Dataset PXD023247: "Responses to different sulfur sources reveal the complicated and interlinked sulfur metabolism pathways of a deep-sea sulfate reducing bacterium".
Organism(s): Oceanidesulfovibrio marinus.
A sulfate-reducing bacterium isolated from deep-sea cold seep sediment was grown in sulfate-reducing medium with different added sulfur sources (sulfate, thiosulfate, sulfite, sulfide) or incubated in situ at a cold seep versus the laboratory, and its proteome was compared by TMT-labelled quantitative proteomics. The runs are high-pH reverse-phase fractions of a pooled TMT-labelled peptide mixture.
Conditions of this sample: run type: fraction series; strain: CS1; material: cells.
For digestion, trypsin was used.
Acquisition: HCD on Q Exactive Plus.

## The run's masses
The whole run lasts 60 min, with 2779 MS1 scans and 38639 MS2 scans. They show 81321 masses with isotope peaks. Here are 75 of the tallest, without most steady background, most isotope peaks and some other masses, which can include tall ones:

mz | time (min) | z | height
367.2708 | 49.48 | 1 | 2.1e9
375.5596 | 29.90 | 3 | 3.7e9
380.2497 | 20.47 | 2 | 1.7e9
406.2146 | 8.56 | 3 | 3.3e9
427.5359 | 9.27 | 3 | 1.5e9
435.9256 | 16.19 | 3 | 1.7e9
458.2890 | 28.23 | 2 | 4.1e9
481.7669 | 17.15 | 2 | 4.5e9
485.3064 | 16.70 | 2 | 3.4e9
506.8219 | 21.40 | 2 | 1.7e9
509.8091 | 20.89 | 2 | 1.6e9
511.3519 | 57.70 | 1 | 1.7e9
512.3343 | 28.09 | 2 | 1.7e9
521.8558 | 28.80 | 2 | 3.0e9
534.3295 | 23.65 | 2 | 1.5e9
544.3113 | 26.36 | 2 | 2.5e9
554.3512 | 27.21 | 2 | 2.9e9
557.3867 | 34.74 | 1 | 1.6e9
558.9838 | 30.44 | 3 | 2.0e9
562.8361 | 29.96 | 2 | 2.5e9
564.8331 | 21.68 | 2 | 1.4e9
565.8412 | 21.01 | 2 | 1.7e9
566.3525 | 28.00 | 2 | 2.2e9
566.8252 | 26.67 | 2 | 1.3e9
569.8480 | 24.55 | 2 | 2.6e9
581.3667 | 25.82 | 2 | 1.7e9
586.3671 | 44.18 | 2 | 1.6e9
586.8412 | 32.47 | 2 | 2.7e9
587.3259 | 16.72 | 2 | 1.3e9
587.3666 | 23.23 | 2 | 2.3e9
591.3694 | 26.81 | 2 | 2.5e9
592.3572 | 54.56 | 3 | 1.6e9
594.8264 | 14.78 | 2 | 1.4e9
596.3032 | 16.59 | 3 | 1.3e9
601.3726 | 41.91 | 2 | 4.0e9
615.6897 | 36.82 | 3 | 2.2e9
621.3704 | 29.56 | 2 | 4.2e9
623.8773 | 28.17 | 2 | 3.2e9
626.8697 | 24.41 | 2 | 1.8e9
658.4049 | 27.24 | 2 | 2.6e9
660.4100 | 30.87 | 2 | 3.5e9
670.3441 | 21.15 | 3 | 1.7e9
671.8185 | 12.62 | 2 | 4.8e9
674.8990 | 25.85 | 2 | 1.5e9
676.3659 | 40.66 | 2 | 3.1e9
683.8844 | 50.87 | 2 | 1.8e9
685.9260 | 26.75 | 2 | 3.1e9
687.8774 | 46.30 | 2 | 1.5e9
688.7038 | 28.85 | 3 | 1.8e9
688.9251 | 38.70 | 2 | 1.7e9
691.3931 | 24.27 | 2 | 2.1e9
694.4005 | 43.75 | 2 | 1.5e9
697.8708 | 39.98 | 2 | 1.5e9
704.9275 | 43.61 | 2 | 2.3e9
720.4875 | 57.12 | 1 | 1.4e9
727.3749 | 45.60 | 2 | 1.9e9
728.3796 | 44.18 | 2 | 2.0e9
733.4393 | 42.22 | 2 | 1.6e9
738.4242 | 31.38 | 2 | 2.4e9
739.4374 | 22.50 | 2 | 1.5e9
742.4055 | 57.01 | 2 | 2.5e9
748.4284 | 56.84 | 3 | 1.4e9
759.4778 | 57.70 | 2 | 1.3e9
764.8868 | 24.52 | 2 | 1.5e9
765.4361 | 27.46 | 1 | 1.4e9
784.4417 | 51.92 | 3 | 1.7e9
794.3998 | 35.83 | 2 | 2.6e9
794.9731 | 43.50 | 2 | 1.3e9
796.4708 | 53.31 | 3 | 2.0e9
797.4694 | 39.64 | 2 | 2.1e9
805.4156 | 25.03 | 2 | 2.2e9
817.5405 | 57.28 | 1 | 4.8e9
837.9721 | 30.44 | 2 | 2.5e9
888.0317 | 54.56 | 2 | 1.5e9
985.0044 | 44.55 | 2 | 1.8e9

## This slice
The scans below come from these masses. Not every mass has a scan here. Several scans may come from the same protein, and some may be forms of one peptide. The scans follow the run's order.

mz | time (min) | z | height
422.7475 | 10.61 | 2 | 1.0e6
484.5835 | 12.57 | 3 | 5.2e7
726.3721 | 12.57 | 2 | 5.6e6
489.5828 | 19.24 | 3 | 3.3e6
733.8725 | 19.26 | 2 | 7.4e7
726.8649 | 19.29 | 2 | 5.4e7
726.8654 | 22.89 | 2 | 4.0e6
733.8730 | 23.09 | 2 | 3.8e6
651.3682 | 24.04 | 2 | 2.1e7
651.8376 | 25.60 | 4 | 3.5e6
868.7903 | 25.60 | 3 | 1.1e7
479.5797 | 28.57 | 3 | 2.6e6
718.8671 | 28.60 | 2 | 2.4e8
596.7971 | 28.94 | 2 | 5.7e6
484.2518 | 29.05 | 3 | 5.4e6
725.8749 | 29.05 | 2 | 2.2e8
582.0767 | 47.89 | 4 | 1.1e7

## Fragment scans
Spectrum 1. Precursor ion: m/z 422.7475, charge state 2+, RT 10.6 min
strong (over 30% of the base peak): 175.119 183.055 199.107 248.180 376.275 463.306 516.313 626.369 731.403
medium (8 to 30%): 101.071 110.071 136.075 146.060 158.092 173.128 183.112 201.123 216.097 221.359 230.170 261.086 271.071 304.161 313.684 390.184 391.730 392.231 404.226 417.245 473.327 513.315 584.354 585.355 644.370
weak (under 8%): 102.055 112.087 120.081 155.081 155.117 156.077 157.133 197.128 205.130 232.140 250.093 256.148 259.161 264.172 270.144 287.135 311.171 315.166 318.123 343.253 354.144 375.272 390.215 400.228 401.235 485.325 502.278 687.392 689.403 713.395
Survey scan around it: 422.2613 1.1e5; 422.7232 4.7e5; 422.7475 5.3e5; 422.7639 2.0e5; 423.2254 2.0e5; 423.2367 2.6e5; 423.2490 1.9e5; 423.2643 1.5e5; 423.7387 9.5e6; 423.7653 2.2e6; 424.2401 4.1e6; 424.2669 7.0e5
Candidates:
1) LSQVIER, 0.99
Protein: Uncharacterized protein (E8L03_10300, A0ABX6NFF3)
Labelled peaks: 101.07 immonium Q, 102.06 immonium E, 112.09 immonium R-NH3, 158.09 y1-NH3, 173.13 a2, 175.12 y1, 183.11 b2-H2O, 201.12 b2, 287.14 y2-NH3, 304.16 y2, 311.17 b3-H2O, 313.68 y5-H2O 2+, 315.17 internal SQV, 417.25 y3, 516.31 y4, 644.37 y5, 713.40 y6-H2O, 731.40 y6

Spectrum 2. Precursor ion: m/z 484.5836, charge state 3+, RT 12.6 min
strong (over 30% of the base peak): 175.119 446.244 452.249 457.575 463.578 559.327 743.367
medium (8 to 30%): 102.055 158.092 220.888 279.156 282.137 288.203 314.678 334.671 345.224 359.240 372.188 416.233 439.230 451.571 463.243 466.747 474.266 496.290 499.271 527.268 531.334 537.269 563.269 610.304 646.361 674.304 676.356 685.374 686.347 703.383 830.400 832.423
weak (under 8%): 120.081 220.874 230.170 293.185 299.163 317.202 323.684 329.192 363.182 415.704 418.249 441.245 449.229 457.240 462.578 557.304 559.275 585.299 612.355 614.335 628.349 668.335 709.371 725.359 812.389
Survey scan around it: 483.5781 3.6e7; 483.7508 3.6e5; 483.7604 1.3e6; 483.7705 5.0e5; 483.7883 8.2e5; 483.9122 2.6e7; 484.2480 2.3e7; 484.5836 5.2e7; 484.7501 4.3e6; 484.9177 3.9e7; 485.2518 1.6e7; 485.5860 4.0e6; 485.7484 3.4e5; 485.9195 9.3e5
Candidates:
1) [TMT6plex]-SELSGEMEAIR as its M+1 isotope, 0.90
Protein: Uncharacterized protein (E8L03_10300, A0ABX6NFF3)
Labelled peaks: 102.06 immonium E, 158.09 y1-NH3, 175.12 y1, 230.17 tag ion, 288.20 y2, 317.20 b1, 359.24 y3, 418.25 a2, 446.24 b2, 531.33 a3, 559.33 b3, 628.35 b4-H2O, 646.36 b4, 685.37 b5-H2O, 703.38 b5, 832.42 b6

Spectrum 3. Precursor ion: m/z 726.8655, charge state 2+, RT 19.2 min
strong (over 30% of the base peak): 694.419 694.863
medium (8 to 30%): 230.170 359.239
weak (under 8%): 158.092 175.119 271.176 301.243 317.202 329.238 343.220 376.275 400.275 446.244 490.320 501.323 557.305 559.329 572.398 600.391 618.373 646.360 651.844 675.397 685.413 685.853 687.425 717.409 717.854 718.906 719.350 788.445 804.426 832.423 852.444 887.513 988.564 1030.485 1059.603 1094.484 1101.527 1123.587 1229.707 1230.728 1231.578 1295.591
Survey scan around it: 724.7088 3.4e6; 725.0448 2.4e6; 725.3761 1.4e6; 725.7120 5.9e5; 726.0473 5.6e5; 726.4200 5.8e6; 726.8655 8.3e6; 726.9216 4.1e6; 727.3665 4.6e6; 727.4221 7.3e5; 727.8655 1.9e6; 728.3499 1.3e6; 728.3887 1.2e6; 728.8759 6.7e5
Candidates:
1) [TMT6plex]-SELSGEM[Oxidation]DAIR, 0.90
Protein: Uncharacterized protein (E8L03_10300, A0ABX6NFF3)
Labelled peaks: 158.09 y1-NH3, 175.12 y1, 230.17 tag ion, 271.18 y2-NH3, 317.20 b1, 359.24 y3, 446.24 b2, 557.31 y5-CH4SO, 559.33 b3, 646.36 b4, 694.86 parent-CH4SO 2+, 717.85 parent-H2O 2+, 804.43 a6, 832.42 b6, 1030.49 b8-CH4SO, 1094.48 b8, 1101.53 b9-CH4SO

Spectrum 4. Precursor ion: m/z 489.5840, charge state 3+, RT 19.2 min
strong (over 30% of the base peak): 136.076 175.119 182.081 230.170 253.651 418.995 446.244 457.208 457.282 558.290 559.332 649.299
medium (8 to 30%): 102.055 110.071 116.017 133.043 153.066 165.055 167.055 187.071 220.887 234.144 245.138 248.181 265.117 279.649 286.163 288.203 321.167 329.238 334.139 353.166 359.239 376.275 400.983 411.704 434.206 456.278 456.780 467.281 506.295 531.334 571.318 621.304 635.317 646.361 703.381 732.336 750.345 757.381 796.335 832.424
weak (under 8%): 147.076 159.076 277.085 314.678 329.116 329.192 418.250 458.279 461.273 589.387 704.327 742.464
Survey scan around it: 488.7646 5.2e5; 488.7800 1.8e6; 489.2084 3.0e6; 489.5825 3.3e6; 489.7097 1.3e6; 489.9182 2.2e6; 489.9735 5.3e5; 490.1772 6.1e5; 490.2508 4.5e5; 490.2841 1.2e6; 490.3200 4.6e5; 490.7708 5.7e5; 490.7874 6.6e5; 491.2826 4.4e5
Candidates:
1) [TMT6plex]-SELSGEM[Oxidation]EAIR, 0.99
Protein: Uncharacterized protein (E8L03_10300, A0ABX6NFF3)
Labelled peaks: 102.06 immonium E, 175.12 y1, 230.17 tag ion, 288.20 y2, 359.24 y3, 418.25 a2, 446.24 b2, 531.33 a3, 559.33 b3, 571.32 y5-CH4SO, 635.32 y5, 646.36 b4, 703.38 b5, 757.38 y7-CH4SO, 832.42 b6

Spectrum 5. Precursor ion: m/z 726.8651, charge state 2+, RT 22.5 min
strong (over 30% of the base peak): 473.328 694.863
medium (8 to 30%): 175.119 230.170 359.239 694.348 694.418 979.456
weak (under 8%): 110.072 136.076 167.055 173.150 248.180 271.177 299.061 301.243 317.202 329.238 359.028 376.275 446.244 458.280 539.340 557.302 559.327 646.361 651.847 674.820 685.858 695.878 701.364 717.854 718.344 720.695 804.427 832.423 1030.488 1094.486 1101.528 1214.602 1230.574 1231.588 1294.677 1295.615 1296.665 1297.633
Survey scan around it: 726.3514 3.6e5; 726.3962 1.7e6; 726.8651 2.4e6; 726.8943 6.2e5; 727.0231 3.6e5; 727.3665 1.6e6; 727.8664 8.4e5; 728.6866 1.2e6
The same precursor as scan 3, but 3 min later. The peaks in common include scan 3's b1, b2, b3, b4, b6, b8, y1 and y3.
Candidates:
1) [TMT6plex]-SELSGEM[Oxidation]DAIR, 0.99
Protein: Uncharacterized protein (E8L03_10300, A0ABX6NFF3)
Labelled peaks: 175.12 y1, 230.17 tag ion, 271.18 y2-NH3, 317.20 b1, 359.24 y3, 446.24 b2, 557.30 y5-CH4SO, 559.33 b3, 646.36 b4, 694.86 parent-CH4SO 2+, 717.85 parent-H2O 2+, 718.34 parent-NH3 2+, 804.43 a6, 832.42 b6, 979.46 b7, 1030.49 b8-CH4SO, 1094.49 b8, 1101.53 b9-CH4SO, 1214.60 b10-CH4SO

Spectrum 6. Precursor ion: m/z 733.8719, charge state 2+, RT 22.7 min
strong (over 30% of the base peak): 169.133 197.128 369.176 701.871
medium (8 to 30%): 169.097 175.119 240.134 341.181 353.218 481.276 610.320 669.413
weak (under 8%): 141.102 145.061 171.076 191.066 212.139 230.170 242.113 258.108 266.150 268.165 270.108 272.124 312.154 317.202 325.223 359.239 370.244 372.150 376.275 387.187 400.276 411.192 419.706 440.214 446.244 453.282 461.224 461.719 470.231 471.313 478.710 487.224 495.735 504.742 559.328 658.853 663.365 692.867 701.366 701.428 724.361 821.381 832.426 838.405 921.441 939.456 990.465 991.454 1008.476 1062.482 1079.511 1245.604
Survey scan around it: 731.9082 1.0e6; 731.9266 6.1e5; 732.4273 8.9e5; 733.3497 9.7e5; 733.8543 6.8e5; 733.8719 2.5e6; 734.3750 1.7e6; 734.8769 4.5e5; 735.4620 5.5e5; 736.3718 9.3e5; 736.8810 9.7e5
Same neutral mass as scan 4, at another charge, but 3 min later. Shared peaks include that scan's b2, b3, b6, y1 and y3.
Candidates:
1) [TMT6plex]-SELSGEM[Oxidation]EAIR, 0.90
Protein: Uncharacterized protein (E8L03_10300, A0ABX6NFF3)
Labelled peaks: 175.12 y1, 230.17 tag ion, 317.20 b1, 359.24 y3, 411.19 y7 2+, 446.24 b2, 559.33 b3, 701.87 parent-CH4SO 2+, 821.38 y7, 832.43 b6

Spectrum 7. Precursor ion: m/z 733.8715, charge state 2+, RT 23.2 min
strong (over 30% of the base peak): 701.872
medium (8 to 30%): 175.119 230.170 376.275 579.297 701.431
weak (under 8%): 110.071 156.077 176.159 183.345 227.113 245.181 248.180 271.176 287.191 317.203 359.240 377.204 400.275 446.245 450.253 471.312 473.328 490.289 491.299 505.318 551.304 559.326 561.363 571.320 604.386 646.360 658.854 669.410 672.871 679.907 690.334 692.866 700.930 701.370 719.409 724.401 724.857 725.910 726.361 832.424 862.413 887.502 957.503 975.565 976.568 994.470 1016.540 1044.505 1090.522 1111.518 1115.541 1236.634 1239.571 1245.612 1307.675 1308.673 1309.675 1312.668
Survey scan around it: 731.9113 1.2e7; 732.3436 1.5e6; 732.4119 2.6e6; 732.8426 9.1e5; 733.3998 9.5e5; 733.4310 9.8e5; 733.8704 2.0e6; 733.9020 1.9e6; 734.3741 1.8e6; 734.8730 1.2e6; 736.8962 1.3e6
The same precursor as scan 6. The peaks in common include scan 6's b1, b2, b3, b6, y1 and y3.
Candidates:
1) [TMT6plex]-SELSGEM[Oxidation]EAIR, 0.90
Protein: Uncharacterized protein (E8L03_10300, A0ABX6NFF3)
Labelled peaks: 175.12 y1, 230.17 tag ion, 271.18 y2-NH3, 317.20 b1, 359.24 y3, 446.25 b2, 559.33 b3, 571.32 y5-CH4SO, 646.36 b4, 701.87 parent-CH4SO 2+, 832.42 b6, 957.50 y9-CH4SO, 1044.51 b8-CH4SO, 1115.54 b9-CH4SO
Looks chimeric with: [TMT6plex]-GYEPADVEK[TMT6plex] (2+), giving 376.28 y1, 450.25 b2, 505.32 y2, 579.30 b3, 604.39 y3, 719.41 y4, 862.41 b6, 887.50 y6, 1016.54 y7, 1090.52 b8

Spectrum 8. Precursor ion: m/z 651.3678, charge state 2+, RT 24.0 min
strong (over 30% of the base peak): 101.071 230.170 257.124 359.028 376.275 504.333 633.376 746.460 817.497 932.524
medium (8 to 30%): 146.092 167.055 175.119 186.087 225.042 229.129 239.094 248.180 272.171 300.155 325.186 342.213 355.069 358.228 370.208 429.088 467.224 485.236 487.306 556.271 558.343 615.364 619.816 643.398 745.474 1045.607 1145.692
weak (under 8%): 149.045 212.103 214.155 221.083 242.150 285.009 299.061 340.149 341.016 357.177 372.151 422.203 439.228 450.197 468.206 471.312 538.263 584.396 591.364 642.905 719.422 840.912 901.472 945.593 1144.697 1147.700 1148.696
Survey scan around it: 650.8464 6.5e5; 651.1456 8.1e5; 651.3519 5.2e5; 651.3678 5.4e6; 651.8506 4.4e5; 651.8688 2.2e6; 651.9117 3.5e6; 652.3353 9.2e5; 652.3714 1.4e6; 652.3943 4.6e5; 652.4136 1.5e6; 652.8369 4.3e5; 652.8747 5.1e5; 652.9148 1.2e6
Candidates:
1) AGQLDALEQK[TMT6plex], 0.99
Protein: Uncharacterized protein (E8L03_10300, A0ABX6NFF3)
Labelled peaks: 101.07 a2, 186.09 internal GQ, 214.16 internal QL-CO, 229.13 a3, 230.17 tag ion, 242.15 internal QL, 257.12 b3, 300.16 internal LDA, 342.21 a4, 357.18 internal QLD, 370.21 b4, 376.28 y1, 467.22 b5-H2O, 468.21 b5-NH3, 485.24 b5, 487.31 y2-NH3, 504.33 y2, 538.26 b6-H2O, 556.27 b6, 615.36 y3-H2O, 633.38 y3, 746.46 y4, 817.50 y5, 932.52 y6, 1045.61 y7

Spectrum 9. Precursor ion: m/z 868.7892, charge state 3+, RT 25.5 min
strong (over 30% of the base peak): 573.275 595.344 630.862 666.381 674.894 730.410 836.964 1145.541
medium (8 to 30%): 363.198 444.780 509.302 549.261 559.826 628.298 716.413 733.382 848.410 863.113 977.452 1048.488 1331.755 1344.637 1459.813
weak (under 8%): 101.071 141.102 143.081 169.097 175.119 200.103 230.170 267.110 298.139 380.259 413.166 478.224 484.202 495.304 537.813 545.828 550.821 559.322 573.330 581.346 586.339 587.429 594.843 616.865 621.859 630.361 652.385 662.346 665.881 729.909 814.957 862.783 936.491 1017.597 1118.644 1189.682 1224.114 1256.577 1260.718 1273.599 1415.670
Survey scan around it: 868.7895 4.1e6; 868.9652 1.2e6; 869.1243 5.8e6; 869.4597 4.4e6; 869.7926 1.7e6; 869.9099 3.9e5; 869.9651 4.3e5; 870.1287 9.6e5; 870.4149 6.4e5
Candidates:
1) [TMT6plex]-K[TMT6plex]TAEETAAAQPAEDALADSTR, 0.99
Protein: Uncharacterized protein (E8L03_10300, A0ABX6NFF3)
Labelled peaks: 101.07 immonium Q, 141.10 internal PA-CO, 143.08 internal AA, 169.10 internal PA, 175.12 y1, 200.10 internal AQ, 230.17 tag ion, 298.14 internal PAE, 363.20 y3, 380.26 b3 2+, 413.17 internal PAED, 444.78 b4 2+, 478.22 y4, 484.20 internal PAEDA, 509.30 b5 2+, 549.26 y5, 550.82 b6-H2O 2+, 559.83 b6 2+, 573.28 y11 2+, 586.34 b7-H2O 2+, 587.43 b1, 595.34 b7 2+, 621.86 b8-H2O 2+, 628.30 y12-H2O 2+, 630.86 b8 2+, 662.35 y6, 666.38 b9 2+, 730.41 b10 2+, 733.38 y7, 848.41 y8, 862.78 parent-H2O 3+, 863.11 parent-NH3 3+, 936.49 b14 2+, 977.45 y9, 1017.60 b5, 1048.49 y10, 1118.64 b6, 1145.54 y11, 1189.68 b7, 1256.58 y12-NH3, 1260.72 b8, 1273.60 y12, 1331.76 b9, 1344.64 y13, 1415.67 y14, 1459.81 b10

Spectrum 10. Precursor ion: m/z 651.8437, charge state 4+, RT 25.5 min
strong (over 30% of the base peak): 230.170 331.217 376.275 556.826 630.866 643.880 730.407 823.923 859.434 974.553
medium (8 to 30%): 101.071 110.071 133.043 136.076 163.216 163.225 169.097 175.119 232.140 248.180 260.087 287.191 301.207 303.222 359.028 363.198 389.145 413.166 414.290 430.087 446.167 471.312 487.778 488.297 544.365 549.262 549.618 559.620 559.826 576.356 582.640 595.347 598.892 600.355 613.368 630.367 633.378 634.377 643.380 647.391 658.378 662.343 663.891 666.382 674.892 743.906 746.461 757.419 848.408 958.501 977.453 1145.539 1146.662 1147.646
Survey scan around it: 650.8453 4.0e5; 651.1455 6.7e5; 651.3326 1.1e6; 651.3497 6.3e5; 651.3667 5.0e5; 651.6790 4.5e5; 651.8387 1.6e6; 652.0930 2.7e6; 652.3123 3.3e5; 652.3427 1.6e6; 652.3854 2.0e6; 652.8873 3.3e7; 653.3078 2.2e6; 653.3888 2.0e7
The same neutral mass as scan 9, at another charge and at about the same time. Recurring here: scan 9's b10 2+, y1, y3, y5, y6, y8, y9 and y11.
Candidates:
1) [TMT6plex]-K[TMT6plex]TAEETAAAQPAEDALADSTR, 0.99
Protein: Uncharacterized protein (E8L03_10300, A0ABX6NFF3)
Labelled peaks: 101.07 immonium Q, 175.12 y1, 230.17 tag ion, 363.20 y3, 549.26 y5, 559.83 b6 2+, 595.35 b7 2+, 630.87 b8 2+, 662.34 y6, 666.38 b9 2+, 730.41 b10 2+, 848.41 y8, 977.45 y9, 1145.54 y11

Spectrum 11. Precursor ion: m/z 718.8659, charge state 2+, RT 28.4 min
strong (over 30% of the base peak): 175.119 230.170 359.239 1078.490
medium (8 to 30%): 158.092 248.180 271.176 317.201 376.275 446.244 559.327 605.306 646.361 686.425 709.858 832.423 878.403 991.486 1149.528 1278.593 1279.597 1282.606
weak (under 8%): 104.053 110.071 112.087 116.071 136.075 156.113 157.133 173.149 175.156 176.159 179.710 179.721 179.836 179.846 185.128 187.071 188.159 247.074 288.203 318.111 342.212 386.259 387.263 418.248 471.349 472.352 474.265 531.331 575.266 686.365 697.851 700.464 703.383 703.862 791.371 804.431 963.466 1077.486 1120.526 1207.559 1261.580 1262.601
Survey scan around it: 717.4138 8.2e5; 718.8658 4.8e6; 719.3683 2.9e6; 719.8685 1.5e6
Against scan 5, this peptide measures about 16.00 Da lighter. Shared peaks include scan 5's b1, b2, b3, b4, b6, y1 and y3. Moved by the same mass: scan 5's b7 to 963.47, b8 to 1078.49.
Candidates:
1) [TMT6plex]-SELSGEMDAIR, 0.99
Protein: Uncharacterized protein (E8L03_10300, A0ABX6NFF3)
Labelled peaks: 104.05 immonium M, 112.09 immonium R-NH3, 157.13 internal AI-CO, 158.09 y1-NH3, 175.12 y1, 185.13 internal AI, 187.07 internal GE, 230.17 tag ion, 247.07 internal MD, 271.18 y2-NH3, 288.20 y2, 317.20 b1, 318.11 internal GEM, 342.21 y3-NH3, 359.24 y3, 418.25 a2, 446.24 b2, 474.27 y4, 531.33 a3, 559.33 b3, 605.31 y5, 646.36 b4, 703.38 b5, 709.86 parent-H2O 2+, 791.37 y7, 804.43 a6, 832.42 b6, 878.40 y8, 963.47 b7, 991.49 y9, 1078.49 b8, 1120.53 y10, 1149.53 b9, 1262.60 b10

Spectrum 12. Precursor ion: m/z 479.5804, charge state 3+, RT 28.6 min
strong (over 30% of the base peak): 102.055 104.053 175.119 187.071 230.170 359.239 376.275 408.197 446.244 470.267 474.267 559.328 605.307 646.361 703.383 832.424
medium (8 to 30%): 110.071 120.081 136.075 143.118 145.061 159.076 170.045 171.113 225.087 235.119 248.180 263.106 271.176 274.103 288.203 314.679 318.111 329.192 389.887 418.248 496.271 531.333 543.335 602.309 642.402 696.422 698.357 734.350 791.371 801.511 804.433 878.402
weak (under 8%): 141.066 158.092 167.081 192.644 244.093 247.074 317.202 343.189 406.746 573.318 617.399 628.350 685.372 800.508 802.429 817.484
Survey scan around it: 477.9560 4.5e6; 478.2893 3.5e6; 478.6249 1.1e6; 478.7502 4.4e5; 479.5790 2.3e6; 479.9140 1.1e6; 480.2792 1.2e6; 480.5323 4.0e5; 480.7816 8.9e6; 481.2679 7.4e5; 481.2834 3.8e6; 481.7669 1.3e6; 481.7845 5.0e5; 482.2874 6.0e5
Same neutral mass as scan 11, in a different charge state and at about the same time. The peaks in common include that scan's b6, y1, y2, y3, y4, y5, y7 and y8.
Candidates:
1) [TMT6plex]-SELSGEMDAIR, 0.99
Protein: Uncharacterized protein (E8L03_10300, A0ABX6NFF3)
Labelled peaks: 102.06 immonium E, 104.05 immonium M, 145.06 internal SG, 158.09 y1-NH3, 159.08 internal GE-CO, 175.12 y1, 187.07 internal GE, 230.17 tag ion, 247.07 internal MD, 271.18 y2-NH3, 274.10 internal SGE, 288.20 y2, 317.20 b1, 318.11 internal GEM, 359.24 y3, 418.25 a2, 446.24 b2, 474.27 y4, 531.33 a3, 559.33 b3, 605.31 y5, 628.35 b4-H2O, 646.36 b4, 685.37 b5-H2O, 703.38 b5, 734.35 y6, 791.37 y7, 804.43 a6, 832.42 b6, 878.40 y8

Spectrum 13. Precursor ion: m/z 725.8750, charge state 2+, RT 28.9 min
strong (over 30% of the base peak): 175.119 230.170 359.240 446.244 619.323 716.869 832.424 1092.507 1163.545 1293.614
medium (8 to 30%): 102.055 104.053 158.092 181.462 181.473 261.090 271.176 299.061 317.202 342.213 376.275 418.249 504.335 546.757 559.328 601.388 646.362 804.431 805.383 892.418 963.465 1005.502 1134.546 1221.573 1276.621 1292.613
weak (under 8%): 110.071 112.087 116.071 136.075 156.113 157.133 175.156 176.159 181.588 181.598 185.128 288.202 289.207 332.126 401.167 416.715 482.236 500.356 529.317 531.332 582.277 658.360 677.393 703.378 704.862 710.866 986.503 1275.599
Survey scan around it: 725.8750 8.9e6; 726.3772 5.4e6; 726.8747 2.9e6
Compared with scan 7, the neutral mass is about 15.99 Da lighter. Shared peaks include scan 7's b1, b2, b3, b4, b6, y1 and y3.
Candidates:
1) [TMT6plex]-SELSGEMEAIR, 0.99
Protein: Uncharacterized protein (E8L03_10300, A0ABX6NFF3)
Labelled peaks: 102.06 immonium E, 104.05 immonium M, 112.09 immonium R-NH3, 157.13 internal AI-CO, 158.09 y1-NH3, 175.12 y1, 185.13 internal AI, 230.17 tag ion, 261.09 internal EM, 271.18 y2-NH3, 288.20 y2, 289.21 a1, 317.20 b1, 332.13 internal MEA, 342.21 y3-NH3, 359.24 y3, 418.25 a2, 446.24 b2, 531.33 a3, 559.33 b3, 619.32 y5, 646.36 b4, 703.38 b5, 716.87 parent-H2O 2+, 804.43 a6, 805.38 y7, 832.42 b6, 892.42 y8, 963.47 b7, 1005.50 y9, 1092.51 b8, 1134.55 y10, 1163.55 b9, 1276.62 b10

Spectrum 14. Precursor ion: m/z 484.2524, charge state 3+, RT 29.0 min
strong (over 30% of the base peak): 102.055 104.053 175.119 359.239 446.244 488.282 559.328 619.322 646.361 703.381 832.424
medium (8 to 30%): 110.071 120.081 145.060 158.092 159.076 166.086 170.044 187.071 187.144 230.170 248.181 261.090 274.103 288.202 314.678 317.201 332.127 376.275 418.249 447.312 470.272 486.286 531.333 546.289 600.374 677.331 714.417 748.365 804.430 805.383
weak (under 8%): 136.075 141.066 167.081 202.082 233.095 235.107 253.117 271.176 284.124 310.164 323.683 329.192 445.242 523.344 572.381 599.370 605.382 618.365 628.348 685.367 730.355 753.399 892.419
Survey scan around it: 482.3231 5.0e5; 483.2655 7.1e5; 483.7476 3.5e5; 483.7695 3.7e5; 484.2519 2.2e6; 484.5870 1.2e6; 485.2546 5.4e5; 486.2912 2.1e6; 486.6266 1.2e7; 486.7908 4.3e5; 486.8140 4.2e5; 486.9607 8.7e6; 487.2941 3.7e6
The same neutral mass as scan 13, at another charge and at about the same time. Shared peaks include scan 13's b5, b6, y1, y2, y3, y5, y7 and y8.
Candidates:
1) [TMT6plex]-SELSGEMEAIR, 0.99
Protein: Uncharacterized protein (E8L03_10300, A0ABX6NFF3)
Labelled peaks: 102.06 immonium E, 104.05 immonium M, 145.06 internal SG, 158.09 y1-NH3, 159.08 internal GE-CO, 175.12 y1, 187.07 internal GE, 230.17 tag ion, 233.10 internal EM-CO, 261.09 internal EM, 271.18 y2-NH3, 274.10 internal SGE, 288.20 y2, 310.16 y5 2+, 317.20 b1, 332.13 internal MEA, 359.24 y3, 418.25 a2, 446.24 b2, 470.27 y4-H2O, 488.28 y4, 531.33 a3, 559.33 b3, 618.37 a4, 619.32 y5, 628.35 b4-H2O, 646.36 b4, 685.37 b5-H2O, 703.38 b5, 730.36 y6-H2O, 748.37 y6, 804.43 a6, 805.38 y7, 832.42 b6, 892.42 y8

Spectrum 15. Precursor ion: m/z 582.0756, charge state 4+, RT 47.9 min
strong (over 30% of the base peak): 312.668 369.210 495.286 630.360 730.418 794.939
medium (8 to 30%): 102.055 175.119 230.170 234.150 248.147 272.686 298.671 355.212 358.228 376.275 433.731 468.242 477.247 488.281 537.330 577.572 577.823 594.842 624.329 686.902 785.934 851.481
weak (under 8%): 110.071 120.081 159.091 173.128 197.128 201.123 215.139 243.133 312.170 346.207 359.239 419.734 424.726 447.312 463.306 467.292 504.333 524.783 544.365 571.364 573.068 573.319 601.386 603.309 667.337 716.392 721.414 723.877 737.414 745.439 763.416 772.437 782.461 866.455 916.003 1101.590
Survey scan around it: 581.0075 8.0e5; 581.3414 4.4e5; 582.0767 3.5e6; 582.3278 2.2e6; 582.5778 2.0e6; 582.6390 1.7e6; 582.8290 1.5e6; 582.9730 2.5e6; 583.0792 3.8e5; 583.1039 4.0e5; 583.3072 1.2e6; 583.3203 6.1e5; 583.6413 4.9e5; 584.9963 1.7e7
Candidates:
1) [TMT6plex]-QHELESLADK[TMT6plex]LDEALR, 0.99
Protein: Uncharacterized protein (E8L03_10300, A0ABX6NFF3)
Labelled peaks: 102.06 immonium E, 110.07 immonium H, 173.13 internal SL-CO, 175.12 y1, 201.12 internal SL, 215.14 internal EL-CO, 230.17 tag ion, 243.13 internal EL, 248.15 b2 2+, 312.67 b3 2+, 358.23 b1, 359.24 y3, 369.21 b4 2+, 424.73 b5-H2O 2+, 433.73 b5 2+, 467.29 a2, 468.24 b6-H2O 2+, 477.25 b6 2+, 488.28 y4, 495.29 b2, 524.78 b7-H2O 2+, 537.33 y7 2+, 577.57 parent-H2O 4+, 577.82 parent-NH3 4+, 594.84 y8 2+, 603.31 y5, 624.33 b3, 630.36 y9 2+, 686.90 y10 2+, 716.39 y6, 721.41 y11-H2O 2+, 730.42 y11 2+, 737.41 b4, 785.93 y12-H2O 2+, 794.94 y12 2+, 851.48 y13 2+, 866.46 b5, 916.00 y14 2+

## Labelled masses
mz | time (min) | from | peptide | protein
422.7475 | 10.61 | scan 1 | LSQVIER | Uncharacterized protein (A0ABX6NFF3)
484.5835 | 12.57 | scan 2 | [TMT6plex]-SELSGEMEAIR as its M+1 isotope | Uncharacterized protein (A0ABX6NFF3)
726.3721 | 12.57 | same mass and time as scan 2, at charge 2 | [TMT6plex]-SELSGEMEAIR as its M+1 isotope | Uncharacterized protein (A0ABX6NFF3)
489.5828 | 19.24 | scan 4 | [TMT6plex]-SELSGEM[Oxidation]EAIR | Uncharacterized protein (A0ABX6NFF3)
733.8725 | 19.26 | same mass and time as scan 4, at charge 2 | [TMT6plex]-SELSGEM[Oxidation]EAIR | Uncharacterized protein (A0ABX6NFF3)
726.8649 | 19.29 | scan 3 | [TMT6plex]-SELSGEM[Oxidation]DAIR | Uncharacterized protein (A0ABX6NFF3)
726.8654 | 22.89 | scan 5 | [TMT6plex]-SELSGEM[Oxidation]DAIR | Uncharacterized protein (A0ABX6NFF3)
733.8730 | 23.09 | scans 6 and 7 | [TMT6plex]-SELSGEM[Oxidation]EAIR | Uncharacterized protein (A0ABX6NFF3)
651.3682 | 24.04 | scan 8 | AGQLDALEQK[TMT6plex] | Uncharacterized protein (A0ABX6NFF3)
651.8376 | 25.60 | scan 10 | [TMT6plex]-K[TMT6plex]TAEETAAAQPAEDALADSTR | Uncharacterized protein (A0ABX6NFF3)
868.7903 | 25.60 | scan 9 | [TMT6plex]-K[TMT6plex]TAEETAAAQPAEDALADSTR | Uncharacterized protein (A0ABX6NFF3)
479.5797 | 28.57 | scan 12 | [TMT6plex]-SELSGEMDAIR | Uncharacterized protein (A0ABX6NFF3)
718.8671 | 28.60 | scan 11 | [TMT6plex]-SELSGEMDAIR | Uncharacterized protein (A0ABX6NFF3)
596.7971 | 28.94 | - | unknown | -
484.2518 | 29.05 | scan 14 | [TMT6plex]-SELSGEMEAIR | Uncharacterized protein (A0ABX6NFF3)
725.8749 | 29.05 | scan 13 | [TMT6plex]-SELSGEMEAIR | Uncharacterized protein (A0ABX6NFF3)
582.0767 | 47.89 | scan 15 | [TMT6plex]-QHELESLADK[TMT6plex]LDEALR | Uncharacterized protein (A0ABX6NFF3)

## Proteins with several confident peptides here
- Scans 1, 2, 3, 4, 5, 6, 7, 8, 9, 10, 11, 12, 13, 14 and 15: 6 peptides of Uncharacterized protein (E8L03_10300, A0ABX6NFF3). These scans cover residues 674-683, 749-759, 814-845, 1084-1090 and 1135-1150 of its 1347 residues.